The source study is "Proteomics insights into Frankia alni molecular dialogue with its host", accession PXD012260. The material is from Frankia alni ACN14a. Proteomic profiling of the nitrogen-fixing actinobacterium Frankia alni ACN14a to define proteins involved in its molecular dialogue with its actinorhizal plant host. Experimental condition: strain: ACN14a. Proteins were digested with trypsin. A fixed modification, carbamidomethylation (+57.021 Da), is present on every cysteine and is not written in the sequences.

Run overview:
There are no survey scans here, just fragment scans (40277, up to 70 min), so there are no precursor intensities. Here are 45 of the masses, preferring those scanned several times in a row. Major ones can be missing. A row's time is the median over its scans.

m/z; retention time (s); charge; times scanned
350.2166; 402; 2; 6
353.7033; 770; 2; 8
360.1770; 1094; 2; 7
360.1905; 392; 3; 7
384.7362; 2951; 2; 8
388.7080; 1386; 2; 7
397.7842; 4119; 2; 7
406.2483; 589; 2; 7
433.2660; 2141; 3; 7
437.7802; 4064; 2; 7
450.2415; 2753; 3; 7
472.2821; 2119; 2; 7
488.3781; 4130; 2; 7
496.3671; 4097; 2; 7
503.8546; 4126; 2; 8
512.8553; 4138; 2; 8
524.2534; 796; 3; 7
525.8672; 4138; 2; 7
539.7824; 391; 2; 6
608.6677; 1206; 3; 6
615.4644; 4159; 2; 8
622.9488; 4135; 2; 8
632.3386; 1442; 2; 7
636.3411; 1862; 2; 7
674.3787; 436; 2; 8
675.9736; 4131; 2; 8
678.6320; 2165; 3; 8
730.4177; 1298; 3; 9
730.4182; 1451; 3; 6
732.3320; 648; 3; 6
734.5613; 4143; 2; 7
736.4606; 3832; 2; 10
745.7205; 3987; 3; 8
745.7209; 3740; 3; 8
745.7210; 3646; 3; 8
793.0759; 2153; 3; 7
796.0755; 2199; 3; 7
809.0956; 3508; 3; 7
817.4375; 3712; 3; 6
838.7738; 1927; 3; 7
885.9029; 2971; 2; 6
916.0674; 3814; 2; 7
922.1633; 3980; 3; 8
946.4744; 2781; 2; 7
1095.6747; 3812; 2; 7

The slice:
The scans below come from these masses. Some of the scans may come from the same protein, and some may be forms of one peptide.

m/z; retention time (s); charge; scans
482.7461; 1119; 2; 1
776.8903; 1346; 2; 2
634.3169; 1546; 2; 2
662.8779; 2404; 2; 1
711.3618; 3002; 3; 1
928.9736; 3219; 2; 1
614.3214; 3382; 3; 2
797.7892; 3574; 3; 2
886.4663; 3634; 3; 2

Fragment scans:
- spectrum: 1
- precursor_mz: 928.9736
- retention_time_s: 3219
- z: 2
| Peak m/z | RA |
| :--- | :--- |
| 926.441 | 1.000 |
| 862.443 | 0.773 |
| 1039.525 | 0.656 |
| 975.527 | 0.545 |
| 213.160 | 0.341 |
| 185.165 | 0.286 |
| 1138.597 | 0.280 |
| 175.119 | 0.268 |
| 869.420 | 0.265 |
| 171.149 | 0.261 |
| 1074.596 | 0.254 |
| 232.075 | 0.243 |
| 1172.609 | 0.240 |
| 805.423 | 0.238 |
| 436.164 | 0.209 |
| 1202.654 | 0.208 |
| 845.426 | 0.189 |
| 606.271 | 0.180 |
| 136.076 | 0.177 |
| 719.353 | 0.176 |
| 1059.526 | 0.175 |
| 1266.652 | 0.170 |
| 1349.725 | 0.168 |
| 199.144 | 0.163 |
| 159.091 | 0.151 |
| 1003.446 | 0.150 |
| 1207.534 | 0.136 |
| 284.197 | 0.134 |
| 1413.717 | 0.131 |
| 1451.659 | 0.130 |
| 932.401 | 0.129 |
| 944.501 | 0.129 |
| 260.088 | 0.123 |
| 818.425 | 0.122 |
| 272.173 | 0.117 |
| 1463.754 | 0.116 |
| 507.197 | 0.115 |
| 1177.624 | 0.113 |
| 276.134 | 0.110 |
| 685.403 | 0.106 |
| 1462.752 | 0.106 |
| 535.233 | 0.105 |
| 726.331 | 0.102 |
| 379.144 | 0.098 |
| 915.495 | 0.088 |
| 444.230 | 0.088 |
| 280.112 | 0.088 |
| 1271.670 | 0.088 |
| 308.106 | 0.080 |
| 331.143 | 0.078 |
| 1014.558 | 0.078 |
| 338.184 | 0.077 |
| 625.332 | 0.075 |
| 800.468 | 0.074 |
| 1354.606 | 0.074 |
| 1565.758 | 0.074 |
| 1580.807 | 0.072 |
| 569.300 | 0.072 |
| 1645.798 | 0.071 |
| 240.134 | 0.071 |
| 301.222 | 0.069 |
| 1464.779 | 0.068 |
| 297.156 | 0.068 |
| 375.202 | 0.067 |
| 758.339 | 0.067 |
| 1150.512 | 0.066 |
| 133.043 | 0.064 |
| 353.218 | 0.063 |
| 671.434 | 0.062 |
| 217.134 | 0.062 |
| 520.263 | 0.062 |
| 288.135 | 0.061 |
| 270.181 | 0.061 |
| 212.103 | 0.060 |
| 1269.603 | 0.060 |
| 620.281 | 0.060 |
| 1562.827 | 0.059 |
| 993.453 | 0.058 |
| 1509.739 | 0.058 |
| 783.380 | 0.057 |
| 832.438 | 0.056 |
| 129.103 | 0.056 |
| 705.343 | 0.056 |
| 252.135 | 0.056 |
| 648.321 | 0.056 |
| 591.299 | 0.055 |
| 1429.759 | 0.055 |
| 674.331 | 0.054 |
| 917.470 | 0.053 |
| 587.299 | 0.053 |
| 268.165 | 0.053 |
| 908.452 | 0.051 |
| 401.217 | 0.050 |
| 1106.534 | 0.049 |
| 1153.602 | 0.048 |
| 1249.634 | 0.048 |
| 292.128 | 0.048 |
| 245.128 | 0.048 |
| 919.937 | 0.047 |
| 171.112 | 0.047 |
First choice: LVACFQVIGPM[+15.9949]SSIYR
Chance of being right: 0.99
Alternative assignments: none
Matched peaks:
imm. C(cam): 133.04
imm. Y: 136.08
y1: 175.12
a2: 185.17
b2: 213.16
internal-IGP: 268.17
internal-VIG: 270.18
b3: 284.20
internal-VAC: 331.14
y2: 338.18
internal-FQV: 375.20
internal-ACF: 379.14
internal-CFQ: 436.16
b4: 444.23
y9++: 520.26
internal-CFQV: 535.23
b5: 591.30
y5: 625.33
b6: 719.35
y7-CH4SO: 805.42
b7: 818.43
y8-CH4SO: 862.44
y7: 869.42
y8: 926.44
y9-CH4SO: 975.53
y9: 1039.53
y10-CH4SO: 1074.60
y10: 1138.60
y11-CH4SO: 1202.65
y11-NH3: 1249.63
y11: 1266.65
y12-CH4SO: 1349.73
y12: 1413.72
Another precursor seems to contribute: SGDFPFGFASSGGGGEEPR/2 at m/z 929.41, with b3 260.09, y2 272.17, y3 401.22, y8 758.34, y11 1003.45, y12 1150.51, y13 1207.53, y14 1354.61, y15 1451.66

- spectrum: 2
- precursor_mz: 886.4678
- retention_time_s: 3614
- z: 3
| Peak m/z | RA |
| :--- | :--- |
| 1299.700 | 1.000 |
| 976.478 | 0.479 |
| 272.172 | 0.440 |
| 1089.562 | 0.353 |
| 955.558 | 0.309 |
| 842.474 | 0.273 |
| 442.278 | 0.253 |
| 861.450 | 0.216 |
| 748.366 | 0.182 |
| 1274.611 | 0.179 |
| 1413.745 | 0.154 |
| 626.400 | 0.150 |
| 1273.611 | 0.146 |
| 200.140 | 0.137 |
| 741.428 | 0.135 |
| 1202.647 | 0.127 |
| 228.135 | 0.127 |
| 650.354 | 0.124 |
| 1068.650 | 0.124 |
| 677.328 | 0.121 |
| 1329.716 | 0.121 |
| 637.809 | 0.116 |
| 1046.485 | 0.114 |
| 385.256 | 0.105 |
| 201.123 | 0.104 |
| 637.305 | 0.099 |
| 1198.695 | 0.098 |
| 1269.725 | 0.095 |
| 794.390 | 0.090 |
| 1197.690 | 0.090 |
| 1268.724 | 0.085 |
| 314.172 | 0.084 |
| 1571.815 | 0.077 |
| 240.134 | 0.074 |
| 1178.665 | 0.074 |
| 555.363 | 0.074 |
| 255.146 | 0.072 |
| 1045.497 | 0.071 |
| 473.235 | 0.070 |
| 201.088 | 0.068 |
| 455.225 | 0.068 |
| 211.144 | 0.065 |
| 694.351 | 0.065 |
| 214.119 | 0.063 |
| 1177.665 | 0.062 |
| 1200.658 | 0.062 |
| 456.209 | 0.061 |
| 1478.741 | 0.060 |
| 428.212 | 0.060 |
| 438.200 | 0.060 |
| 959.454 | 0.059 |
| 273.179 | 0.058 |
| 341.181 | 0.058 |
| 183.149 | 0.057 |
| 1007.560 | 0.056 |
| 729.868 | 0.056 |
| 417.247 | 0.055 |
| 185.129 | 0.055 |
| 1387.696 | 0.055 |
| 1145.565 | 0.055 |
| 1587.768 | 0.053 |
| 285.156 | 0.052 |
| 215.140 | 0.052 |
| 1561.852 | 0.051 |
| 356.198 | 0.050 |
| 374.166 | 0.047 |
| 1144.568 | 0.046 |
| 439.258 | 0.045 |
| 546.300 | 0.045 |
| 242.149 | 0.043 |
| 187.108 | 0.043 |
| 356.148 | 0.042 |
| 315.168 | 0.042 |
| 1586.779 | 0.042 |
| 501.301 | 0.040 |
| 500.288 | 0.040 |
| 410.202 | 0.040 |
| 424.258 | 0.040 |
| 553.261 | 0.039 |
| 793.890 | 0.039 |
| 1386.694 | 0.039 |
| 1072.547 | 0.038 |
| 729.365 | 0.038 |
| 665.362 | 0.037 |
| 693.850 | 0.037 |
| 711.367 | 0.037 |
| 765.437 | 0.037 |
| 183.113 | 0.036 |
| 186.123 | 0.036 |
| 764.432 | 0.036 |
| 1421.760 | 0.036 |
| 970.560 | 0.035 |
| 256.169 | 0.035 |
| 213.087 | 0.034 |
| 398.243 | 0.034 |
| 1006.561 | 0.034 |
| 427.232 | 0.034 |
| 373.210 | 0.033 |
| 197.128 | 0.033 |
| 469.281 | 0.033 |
First choice: unidentified

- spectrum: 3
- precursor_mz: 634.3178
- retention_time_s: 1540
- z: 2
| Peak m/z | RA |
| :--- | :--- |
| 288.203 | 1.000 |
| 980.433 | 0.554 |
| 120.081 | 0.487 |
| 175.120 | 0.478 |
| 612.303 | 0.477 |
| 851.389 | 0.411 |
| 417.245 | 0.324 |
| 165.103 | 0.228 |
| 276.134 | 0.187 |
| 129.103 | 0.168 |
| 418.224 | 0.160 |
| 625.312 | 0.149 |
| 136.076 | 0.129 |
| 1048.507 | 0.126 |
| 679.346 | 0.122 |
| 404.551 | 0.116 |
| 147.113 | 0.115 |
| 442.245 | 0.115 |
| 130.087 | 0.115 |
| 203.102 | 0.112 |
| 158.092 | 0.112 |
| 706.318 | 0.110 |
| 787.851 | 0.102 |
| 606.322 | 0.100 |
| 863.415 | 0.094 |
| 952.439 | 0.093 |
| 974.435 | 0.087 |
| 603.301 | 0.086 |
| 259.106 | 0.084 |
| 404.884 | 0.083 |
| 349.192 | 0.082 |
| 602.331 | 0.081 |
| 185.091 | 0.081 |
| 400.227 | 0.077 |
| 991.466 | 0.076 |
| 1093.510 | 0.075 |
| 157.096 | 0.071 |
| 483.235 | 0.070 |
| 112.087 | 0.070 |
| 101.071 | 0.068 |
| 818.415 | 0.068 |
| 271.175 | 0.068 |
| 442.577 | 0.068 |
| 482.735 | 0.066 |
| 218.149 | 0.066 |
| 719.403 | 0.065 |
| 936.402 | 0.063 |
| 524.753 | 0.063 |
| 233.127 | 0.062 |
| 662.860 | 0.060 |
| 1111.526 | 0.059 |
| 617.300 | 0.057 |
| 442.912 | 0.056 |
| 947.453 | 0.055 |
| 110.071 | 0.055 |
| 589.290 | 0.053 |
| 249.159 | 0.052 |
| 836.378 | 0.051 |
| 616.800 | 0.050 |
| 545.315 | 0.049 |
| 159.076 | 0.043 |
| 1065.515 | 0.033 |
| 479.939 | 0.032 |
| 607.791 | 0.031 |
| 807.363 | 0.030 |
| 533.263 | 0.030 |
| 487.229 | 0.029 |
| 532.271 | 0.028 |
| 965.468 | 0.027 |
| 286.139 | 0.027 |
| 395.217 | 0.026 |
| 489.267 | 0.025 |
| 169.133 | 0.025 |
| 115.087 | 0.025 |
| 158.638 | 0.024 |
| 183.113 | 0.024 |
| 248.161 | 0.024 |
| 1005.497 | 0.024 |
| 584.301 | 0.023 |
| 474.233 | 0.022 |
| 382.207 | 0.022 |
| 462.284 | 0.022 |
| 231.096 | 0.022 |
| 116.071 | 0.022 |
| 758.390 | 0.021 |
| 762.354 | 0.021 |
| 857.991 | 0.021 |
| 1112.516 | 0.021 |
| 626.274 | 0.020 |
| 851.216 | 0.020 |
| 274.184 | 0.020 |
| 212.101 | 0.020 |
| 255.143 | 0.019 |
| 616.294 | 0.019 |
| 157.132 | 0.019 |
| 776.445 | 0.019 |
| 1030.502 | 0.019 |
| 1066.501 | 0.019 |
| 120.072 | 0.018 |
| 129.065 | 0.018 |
First choice: TTTERFDELR
Chance of being right: 0.99
Alternative assignments: none
Matched peaks:
imm. R-NH3: 112.09
imm. F: 120.08
y1-NH3: 158.09
y1: 175.12
b2-H2O: 185.09
b2: 203.10
internal-TE: 231.10
y2-NH3: 271.18
b3-H2O: 286.14
y2: 288.20
y3: 417.25
y6++: 418.22
y7-NH3++: 474.23
y8-NH3++: 524.75
y4: 532.27
y8++: 533.26
b5: 589.29
parent-H2O++: 625.31
y5: 679.35
y6-NH3: 818.42
b7: 851.39
y7-NH3: 947.45
a8: 952.44
b8: 980.43
y8-NH3: 1048.51
y8: 1065.52
b9: 1093.51
Another precursor seems to contribute: FQQTCGPVMAK/2 at m/z 633.80, with y1 147.11, y2 218.15, b2 276.13, y3 349.19, y5 545.32, y6 602.33, y8 863.42, y9 991.47

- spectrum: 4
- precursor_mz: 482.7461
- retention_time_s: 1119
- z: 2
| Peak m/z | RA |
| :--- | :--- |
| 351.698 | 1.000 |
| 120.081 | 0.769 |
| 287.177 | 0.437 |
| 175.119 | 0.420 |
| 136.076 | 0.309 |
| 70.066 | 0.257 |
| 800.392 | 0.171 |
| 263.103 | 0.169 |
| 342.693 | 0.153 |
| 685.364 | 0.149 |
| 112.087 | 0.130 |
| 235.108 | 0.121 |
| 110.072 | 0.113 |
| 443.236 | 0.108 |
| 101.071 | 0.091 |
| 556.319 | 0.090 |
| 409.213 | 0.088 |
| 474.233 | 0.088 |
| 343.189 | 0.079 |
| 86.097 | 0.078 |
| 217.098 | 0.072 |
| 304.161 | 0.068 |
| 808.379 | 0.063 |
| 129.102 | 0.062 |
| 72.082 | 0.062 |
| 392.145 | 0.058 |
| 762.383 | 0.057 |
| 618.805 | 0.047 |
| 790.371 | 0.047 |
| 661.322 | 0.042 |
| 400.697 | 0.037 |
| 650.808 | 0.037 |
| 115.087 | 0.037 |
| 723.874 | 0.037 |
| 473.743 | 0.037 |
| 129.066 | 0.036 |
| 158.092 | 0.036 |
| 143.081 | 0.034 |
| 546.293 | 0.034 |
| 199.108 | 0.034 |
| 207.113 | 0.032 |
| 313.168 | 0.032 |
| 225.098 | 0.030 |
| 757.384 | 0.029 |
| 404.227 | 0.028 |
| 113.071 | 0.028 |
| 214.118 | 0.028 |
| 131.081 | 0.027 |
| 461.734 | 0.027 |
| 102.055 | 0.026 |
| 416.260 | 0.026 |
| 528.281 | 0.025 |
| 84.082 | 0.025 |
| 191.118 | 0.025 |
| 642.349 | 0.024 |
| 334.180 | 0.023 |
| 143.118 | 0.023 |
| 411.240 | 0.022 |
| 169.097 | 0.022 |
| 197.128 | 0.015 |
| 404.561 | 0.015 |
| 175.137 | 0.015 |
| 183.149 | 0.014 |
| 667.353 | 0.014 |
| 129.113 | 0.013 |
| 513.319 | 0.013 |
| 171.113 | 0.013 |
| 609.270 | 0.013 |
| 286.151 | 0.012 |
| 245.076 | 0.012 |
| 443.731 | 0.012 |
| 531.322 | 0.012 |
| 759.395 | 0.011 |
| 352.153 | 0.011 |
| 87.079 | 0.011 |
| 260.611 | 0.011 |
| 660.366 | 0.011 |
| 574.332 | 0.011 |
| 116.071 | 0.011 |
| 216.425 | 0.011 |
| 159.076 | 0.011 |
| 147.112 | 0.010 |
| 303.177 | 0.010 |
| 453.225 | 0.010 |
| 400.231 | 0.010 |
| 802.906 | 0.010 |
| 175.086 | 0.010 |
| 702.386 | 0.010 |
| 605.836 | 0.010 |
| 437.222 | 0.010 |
First choice: FDELRER
Chance of being right: 0.99
Alternative assignments: none
Matched peaks:
imm. L/I: 86.10
imm. E: 102.06
imm. R-NH3: 112.09
imm. F: 120.08
imm. R: 129.11
y1-NH3: 158.09
y1: 175.12
a2: 235.11
internal-DE: 245.08
b2: 263.10
y2-H2O: 286.15
y4++: 287.18
y2: 304.16
y5-H2O++: 342.69
y5++: 351.70
b3: 392.15
y6-NH3++: 400.70
y6++: 409.21
y3-NH3: 443.24
parent-H2O++: 473.74
parent-NH3++: 474.23
internal-ELRE: 528.28
y4-NH3: 556.32
y5-NH3: 685.36
y5: 702.39
a6: 762.38
b6: 790.37
y6-NH3: 800.39

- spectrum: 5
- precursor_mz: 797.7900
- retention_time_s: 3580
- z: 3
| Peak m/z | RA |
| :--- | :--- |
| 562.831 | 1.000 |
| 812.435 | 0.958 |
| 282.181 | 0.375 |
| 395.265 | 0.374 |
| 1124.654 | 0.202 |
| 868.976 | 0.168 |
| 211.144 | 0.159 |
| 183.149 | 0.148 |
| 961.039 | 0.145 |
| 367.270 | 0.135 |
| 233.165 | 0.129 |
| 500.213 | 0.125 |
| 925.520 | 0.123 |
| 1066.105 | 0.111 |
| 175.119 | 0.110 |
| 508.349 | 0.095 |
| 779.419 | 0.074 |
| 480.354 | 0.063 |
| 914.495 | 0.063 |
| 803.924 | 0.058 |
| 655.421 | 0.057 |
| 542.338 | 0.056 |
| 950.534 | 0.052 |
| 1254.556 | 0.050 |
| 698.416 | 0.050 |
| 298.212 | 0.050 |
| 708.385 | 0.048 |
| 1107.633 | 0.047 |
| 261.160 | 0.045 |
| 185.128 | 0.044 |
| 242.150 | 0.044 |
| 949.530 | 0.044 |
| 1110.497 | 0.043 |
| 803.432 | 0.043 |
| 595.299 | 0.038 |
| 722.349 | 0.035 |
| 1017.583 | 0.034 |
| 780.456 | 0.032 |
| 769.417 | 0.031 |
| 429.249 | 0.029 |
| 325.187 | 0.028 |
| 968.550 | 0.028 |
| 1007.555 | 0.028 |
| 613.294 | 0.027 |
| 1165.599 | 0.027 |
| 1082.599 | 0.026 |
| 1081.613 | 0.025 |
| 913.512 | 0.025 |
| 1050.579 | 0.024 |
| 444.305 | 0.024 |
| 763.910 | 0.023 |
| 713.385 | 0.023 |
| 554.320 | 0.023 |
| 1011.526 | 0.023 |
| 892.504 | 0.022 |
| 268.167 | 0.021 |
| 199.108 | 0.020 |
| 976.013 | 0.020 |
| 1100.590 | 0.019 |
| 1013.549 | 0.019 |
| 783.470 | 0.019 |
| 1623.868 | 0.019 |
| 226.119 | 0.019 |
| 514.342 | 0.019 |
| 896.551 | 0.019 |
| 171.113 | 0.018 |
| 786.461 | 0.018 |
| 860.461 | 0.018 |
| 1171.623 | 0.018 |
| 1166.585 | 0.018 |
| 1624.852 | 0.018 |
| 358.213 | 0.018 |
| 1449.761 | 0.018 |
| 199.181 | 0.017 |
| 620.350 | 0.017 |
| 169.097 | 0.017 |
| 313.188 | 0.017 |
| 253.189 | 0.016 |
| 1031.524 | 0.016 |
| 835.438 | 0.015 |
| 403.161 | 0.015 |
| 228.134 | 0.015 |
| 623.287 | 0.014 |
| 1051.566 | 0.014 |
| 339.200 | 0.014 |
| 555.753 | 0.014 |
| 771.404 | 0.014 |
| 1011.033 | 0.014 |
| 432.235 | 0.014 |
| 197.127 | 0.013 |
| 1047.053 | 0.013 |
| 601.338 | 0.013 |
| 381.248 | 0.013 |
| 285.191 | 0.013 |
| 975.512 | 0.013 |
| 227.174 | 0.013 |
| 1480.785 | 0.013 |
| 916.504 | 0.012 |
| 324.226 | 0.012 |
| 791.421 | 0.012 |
First choice: FIPLALIPTWDPQLAAAEIRR
Chance of being right: 0.99
Alternative assignments: none
Matched peaks:
internal-PT-CO: 171.11
y1: 175.12
internal-IP-CO: 183.15
internal-LA: 185.13
internal-PT: 199.11
internal-LI-CO: 199.18
internal-IP: 211.14
internal-PQ: 226.12
internal-LI: 227.17
a2: 233.17
b2: 261.16
internal-PLA: 282.18
internal-LAL: 298.21
internal-IPL: 324.23
internal-PQL: 339.20
b3: 358.21
internal-IPLA: 395.27
internal-TWD: 403.16
y3: 444.31
internal-PTWD: 500.21
internal-PLALI: 508.35
a5: 514.34
b5: 542.34
y10-NH3++: 554.32
y10++: 562.83
y11++: 620.35
b6: 655.42
y12++: 713.39
y13++: 763.91
y7: 786.46
y14-H2O++: 803.43
y14-NH3++: 803.92
y14++: 812.44
y15-NH3++: 860.46
y15++: 868.98
y16-H2O++: 916.50
y16++: 925.52
y17++: 961.04
y18++: 1017.58
y19++: 1066.11
y10-NH3: 1107.63
y10: 1124.65
y14: 1623.87
Another precursor seems to contribute: AGLAPLKDFPAFDTGLALYWAR/3 at m/z 798.43, with b3 242.15, b4 313.19, y3 432.24, y4 595.30, y5 708.39, y6 779.42, y7 892.50, b9 913.51, y8 949.53, y9 1050.58, b11 1081.61, y10 1165.60

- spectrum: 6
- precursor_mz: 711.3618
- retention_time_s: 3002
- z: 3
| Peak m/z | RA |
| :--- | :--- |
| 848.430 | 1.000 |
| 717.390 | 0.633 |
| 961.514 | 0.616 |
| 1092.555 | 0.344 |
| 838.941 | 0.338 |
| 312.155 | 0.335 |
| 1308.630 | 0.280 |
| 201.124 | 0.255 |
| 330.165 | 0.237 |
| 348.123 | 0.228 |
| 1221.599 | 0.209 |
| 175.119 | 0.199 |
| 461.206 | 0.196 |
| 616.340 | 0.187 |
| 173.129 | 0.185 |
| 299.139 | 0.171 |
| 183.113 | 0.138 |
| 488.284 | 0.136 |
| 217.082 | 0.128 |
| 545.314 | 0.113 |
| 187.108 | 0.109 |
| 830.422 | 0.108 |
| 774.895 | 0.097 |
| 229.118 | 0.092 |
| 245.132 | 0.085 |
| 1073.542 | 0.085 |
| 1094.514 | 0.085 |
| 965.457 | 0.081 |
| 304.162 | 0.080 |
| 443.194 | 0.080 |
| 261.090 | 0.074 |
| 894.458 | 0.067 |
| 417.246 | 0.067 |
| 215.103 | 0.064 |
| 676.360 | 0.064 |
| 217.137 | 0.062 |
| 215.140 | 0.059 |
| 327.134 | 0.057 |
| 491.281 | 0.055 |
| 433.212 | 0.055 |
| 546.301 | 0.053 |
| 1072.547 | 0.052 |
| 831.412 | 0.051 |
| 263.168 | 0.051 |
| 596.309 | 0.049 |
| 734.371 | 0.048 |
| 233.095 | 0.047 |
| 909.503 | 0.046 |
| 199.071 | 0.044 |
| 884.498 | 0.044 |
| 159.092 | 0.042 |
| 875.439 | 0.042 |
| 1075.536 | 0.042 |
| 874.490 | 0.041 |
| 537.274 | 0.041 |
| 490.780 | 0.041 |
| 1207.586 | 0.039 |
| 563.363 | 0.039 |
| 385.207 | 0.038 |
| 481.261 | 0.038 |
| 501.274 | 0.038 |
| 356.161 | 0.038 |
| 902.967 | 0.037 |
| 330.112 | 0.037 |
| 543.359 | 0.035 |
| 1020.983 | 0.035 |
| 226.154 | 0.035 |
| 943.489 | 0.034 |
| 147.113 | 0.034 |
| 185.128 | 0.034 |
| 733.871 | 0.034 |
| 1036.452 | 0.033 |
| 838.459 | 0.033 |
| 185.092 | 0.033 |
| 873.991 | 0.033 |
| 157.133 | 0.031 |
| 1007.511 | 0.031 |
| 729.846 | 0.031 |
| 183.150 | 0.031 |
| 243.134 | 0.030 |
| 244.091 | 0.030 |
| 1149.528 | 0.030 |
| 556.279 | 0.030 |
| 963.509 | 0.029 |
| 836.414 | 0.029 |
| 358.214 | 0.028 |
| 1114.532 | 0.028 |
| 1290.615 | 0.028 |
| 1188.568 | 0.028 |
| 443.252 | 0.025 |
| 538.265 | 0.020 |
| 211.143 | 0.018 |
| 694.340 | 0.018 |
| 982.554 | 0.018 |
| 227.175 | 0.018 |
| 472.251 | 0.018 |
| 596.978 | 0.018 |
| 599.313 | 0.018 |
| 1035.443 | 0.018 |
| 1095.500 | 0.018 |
First choice: YYQPIDFDARPSDLFRK at M+1
Chance of being right: 0.75
Alternative assignments: something unlisted (confidence 0.25)
Matched peaks:
y1: 147.11
a2: 299.14
b2: 327.13
y8-NH3++: 501.27
y9++: 545.31
y4: 563.36
y11++: 676.36
y12++: 733.87
y12++ M+1: 734.37
y14-NH3++: 830.42
y14++: 838.94
y15-NH3++: 894.46
y15++: 902.97

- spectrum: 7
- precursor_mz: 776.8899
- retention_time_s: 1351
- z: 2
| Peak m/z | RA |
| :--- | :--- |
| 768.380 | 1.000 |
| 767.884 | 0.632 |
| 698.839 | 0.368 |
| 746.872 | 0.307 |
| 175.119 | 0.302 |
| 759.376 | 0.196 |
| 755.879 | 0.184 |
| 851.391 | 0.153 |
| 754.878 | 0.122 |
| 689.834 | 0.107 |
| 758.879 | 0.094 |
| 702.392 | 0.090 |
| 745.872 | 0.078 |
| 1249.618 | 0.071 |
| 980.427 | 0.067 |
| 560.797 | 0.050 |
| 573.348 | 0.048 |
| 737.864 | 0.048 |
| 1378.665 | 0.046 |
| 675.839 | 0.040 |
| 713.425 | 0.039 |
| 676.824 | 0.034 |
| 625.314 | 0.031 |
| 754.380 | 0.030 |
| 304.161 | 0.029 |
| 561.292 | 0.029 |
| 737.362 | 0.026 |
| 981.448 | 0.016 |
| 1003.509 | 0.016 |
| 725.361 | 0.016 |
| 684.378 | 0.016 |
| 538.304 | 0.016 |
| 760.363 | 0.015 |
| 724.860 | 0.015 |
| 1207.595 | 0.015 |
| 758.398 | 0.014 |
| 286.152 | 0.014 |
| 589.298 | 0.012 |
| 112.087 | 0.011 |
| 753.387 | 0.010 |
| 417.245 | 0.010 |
Relative to scan 3, this peptide measures about 285.14 Da heavier. The peaks in common include scan 3's b5, b7, b8 and y1. Moved by the same mass, divided by the ion's charge: scan 3's b9 to 1378.67 (b11 here), y2 to 573.35 (y4 here), y3 to 702.39 (y5 here), y6++ to 560.80 (y8++ here), y8++ to 675.84 (y10++ here).
First choice: TTTERFDELRER
Chance of being right: 0.98
Alternative assignments: none
Matched peaks:
imm. R-NH3: 112.09
y1: 175.12
y2-H2O: 286.15
y2: 304.16
y8++: 560.80
y4: 573.35
b5: 589.30
b10++: 625.31
y10++: 675.84
y5-H2O: 684.38
b11++: 689.83
y5: 702.39
parent-H2O++: 767.88
parent-NH3++: 768.38
b7: 851.39
b8: 980.43
b10: 1249.62
b11: 1378.67

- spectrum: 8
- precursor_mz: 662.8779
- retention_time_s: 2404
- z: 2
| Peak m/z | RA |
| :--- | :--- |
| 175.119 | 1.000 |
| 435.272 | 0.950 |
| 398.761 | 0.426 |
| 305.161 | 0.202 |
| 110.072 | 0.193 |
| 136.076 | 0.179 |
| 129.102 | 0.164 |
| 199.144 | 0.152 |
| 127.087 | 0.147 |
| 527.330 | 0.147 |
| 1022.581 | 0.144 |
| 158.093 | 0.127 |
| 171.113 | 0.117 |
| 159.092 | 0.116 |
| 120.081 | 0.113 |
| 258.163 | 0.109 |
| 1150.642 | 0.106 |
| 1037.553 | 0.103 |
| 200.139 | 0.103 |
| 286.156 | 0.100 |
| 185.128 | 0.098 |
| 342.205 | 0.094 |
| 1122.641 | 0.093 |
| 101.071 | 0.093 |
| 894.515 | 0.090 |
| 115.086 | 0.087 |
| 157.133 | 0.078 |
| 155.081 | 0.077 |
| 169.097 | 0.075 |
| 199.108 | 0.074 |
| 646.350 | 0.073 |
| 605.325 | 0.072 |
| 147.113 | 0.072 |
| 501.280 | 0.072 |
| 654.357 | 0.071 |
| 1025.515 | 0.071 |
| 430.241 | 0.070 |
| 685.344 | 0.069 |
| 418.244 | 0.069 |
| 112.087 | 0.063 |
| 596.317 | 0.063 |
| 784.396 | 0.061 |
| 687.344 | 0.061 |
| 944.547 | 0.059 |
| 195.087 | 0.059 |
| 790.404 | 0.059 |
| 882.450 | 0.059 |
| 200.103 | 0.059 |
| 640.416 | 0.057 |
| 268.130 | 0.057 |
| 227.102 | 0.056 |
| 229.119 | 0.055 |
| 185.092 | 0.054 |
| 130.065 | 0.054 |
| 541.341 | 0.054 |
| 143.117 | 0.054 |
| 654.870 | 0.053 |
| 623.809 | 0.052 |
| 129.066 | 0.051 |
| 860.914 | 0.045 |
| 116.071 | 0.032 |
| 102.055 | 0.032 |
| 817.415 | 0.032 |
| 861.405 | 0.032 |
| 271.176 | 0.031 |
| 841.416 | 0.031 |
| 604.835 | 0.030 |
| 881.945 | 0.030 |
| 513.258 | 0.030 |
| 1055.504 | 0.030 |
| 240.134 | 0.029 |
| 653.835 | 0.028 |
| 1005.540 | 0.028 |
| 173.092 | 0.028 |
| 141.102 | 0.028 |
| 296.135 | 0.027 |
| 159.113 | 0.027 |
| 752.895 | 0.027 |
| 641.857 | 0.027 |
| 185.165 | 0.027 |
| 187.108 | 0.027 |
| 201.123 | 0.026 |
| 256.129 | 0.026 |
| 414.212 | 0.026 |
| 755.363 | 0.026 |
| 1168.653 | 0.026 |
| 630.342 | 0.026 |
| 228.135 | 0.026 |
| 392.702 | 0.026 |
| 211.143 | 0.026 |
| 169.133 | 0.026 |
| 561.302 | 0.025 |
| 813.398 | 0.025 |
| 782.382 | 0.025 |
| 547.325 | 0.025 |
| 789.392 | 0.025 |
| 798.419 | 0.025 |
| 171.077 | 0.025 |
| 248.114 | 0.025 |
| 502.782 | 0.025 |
First choice: VWQDRLPAALR
Chance of being right: 0.99
Alternative assignments: none
Matched peaks:
imm. Q: 101.07
imm. R-NH3: 112.09
y1-NH3: 158.09
imm. W: 159.09
y1: 175.12
internal-PAA: 240.13
a2: 258.16
y2-NH3: 271.18
b2: 286.16
y7++: 398.76
b3: 414.21
y5: 527.33
y10-NH3++: 604.84
y6: 640.42
b5: 685.34
b6: 798.42
y8-NH3: 894.52
y9-NH3: 1022.58
b9: 1037.55
a10: 1122.64
b10: 1150.64

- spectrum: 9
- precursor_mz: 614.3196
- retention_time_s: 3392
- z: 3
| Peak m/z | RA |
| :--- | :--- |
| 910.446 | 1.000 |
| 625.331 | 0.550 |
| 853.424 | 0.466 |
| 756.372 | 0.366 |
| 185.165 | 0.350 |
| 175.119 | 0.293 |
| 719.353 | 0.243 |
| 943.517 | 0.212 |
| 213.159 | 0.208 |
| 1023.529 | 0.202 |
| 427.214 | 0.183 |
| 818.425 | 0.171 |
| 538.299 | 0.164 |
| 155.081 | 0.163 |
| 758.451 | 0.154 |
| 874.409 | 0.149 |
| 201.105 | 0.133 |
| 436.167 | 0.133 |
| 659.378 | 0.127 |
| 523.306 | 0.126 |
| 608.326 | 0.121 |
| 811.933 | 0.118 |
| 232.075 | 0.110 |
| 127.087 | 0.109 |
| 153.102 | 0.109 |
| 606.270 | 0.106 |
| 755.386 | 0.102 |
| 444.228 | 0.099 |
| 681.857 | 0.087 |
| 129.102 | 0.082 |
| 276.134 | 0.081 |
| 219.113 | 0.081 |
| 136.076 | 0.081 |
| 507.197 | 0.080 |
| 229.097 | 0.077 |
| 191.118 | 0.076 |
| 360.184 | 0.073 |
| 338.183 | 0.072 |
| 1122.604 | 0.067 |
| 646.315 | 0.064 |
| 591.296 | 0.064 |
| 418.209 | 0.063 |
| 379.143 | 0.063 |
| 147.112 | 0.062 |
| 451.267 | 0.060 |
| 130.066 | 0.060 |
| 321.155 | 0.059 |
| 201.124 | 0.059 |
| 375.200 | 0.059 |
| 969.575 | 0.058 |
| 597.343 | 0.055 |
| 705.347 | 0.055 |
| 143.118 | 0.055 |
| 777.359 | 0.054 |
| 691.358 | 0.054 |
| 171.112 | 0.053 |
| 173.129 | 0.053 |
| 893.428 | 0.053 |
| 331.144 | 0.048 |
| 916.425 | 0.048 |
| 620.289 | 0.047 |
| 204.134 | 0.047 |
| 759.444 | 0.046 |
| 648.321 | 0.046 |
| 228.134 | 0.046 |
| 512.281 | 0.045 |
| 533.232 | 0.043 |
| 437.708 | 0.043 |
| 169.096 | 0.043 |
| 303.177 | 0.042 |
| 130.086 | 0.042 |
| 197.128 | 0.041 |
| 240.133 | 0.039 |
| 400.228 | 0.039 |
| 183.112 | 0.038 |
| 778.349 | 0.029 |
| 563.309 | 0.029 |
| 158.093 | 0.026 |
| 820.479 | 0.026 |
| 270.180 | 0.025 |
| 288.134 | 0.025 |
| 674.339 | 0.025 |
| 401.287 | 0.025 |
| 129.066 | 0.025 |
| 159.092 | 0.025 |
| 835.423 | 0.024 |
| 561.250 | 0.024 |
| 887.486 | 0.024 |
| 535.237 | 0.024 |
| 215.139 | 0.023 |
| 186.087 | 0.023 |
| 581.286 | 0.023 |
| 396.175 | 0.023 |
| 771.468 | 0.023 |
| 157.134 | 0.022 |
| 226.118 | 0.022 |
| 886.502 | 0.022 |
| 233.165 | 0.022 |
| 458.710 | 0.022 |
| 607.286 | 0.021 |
Relative to scan 1, this peptide measures about 16.00 Da lighter. The peaks in common include scan 1's b2, b4, b5, b6, b7, y1, y2 and y5. Shifted by that mass: that scan's y7 to 853.42, y8 to 910.45, y9 to 1023.53, y10 to 1122.60.
First choice: LVACFQVIGPMSSIYR
Chance of being right: 0.99
Alternative assignments: none
Matched peaks:
internal-GP-CO: 127.09
imm. Y: 136.08
internal-VA-CO: 143.12
internal-GP: 155.08
y1-NH3: 158.09
internal-VA: 171.11
internal-SI-CO: 173.13
y1: 175.12
internal-SI-H2O: 183.11
a2: 185.17
internal-SI: 201.12
b2: 213.16
internal-QV: 228.13
internal-AC: 232.08
internal-VIG: 270.18
internal-FQ: 276.13
y2-NH3: 321.16
internal-VAC: 331.14
y2: 338.18
internal-FQV: 375.20
internal-ACF: 379.14
y7-H2O++: 418.21
y7++: 427.21
internal-CFQ: 436.17
b4: 444.23
y3: 451.27
internal-CFQV: 535.24
y4: 538.30
b5: 591.30
y5: 625.33
a6: 691.36
b6: 719.35
y6: 756.37
b7: 818.43
y7: 853.42
y8-NH3: 893.43
y8: 910.45
y9: 1023.53
y10: 1122.60

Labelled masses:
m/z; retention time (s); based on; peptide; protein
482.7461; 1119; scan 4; FDELRER; Divalent cation tolerance protein (Q0RNT8)
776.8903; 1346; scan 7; TTTERFDELRER; Divalent cation tolerance protein (Q0RNT8)
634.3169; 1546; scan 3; TTTERFDELR; Divalent cation tolerance protein (Q0RNT8)
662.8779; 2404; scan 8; VWQDRLPAALR; Amidohydrolase-related domain-containing protein (Q0RJZ2)
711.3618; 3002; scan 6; YYQPIDFDARPSDLFRK at M+1 (uncertain); Amidohydrolase-related domain-containing protein (Q0RJZ2), if the peptide is right
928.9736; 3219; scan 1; LVACFQVIGPM[+15.9949]SSIYR; Divalent cation tolerance protein (Q0RNT8)
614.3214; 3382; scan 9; LVACFQVIGPMSSIYR; Divalent cation tolerance protein (Q0RNT8)
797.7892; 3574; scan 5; FIPLALIPTWDPQLAAAEIRR; Amidohydrolase-related domain-containing protein (Q0RJZ2)
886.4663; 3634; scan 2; not assigned; -

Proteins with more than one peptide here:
- Scans 1, 3, 4, 7 and 9: 4 peptides of Divalent cation tolerance protein (FRAAL2149, Q0RNT8). These scans cover residues 32-47 and 64-75 of its 113 residues.
- Scans 5 and 8: 2 peptides of Amidohydrolase-related domain-containing protein (FRAAL3525, Q0RJZ2). These scans cover residues 43-53 and 169-189 of its 411 residues. Scan 6 may belong here too.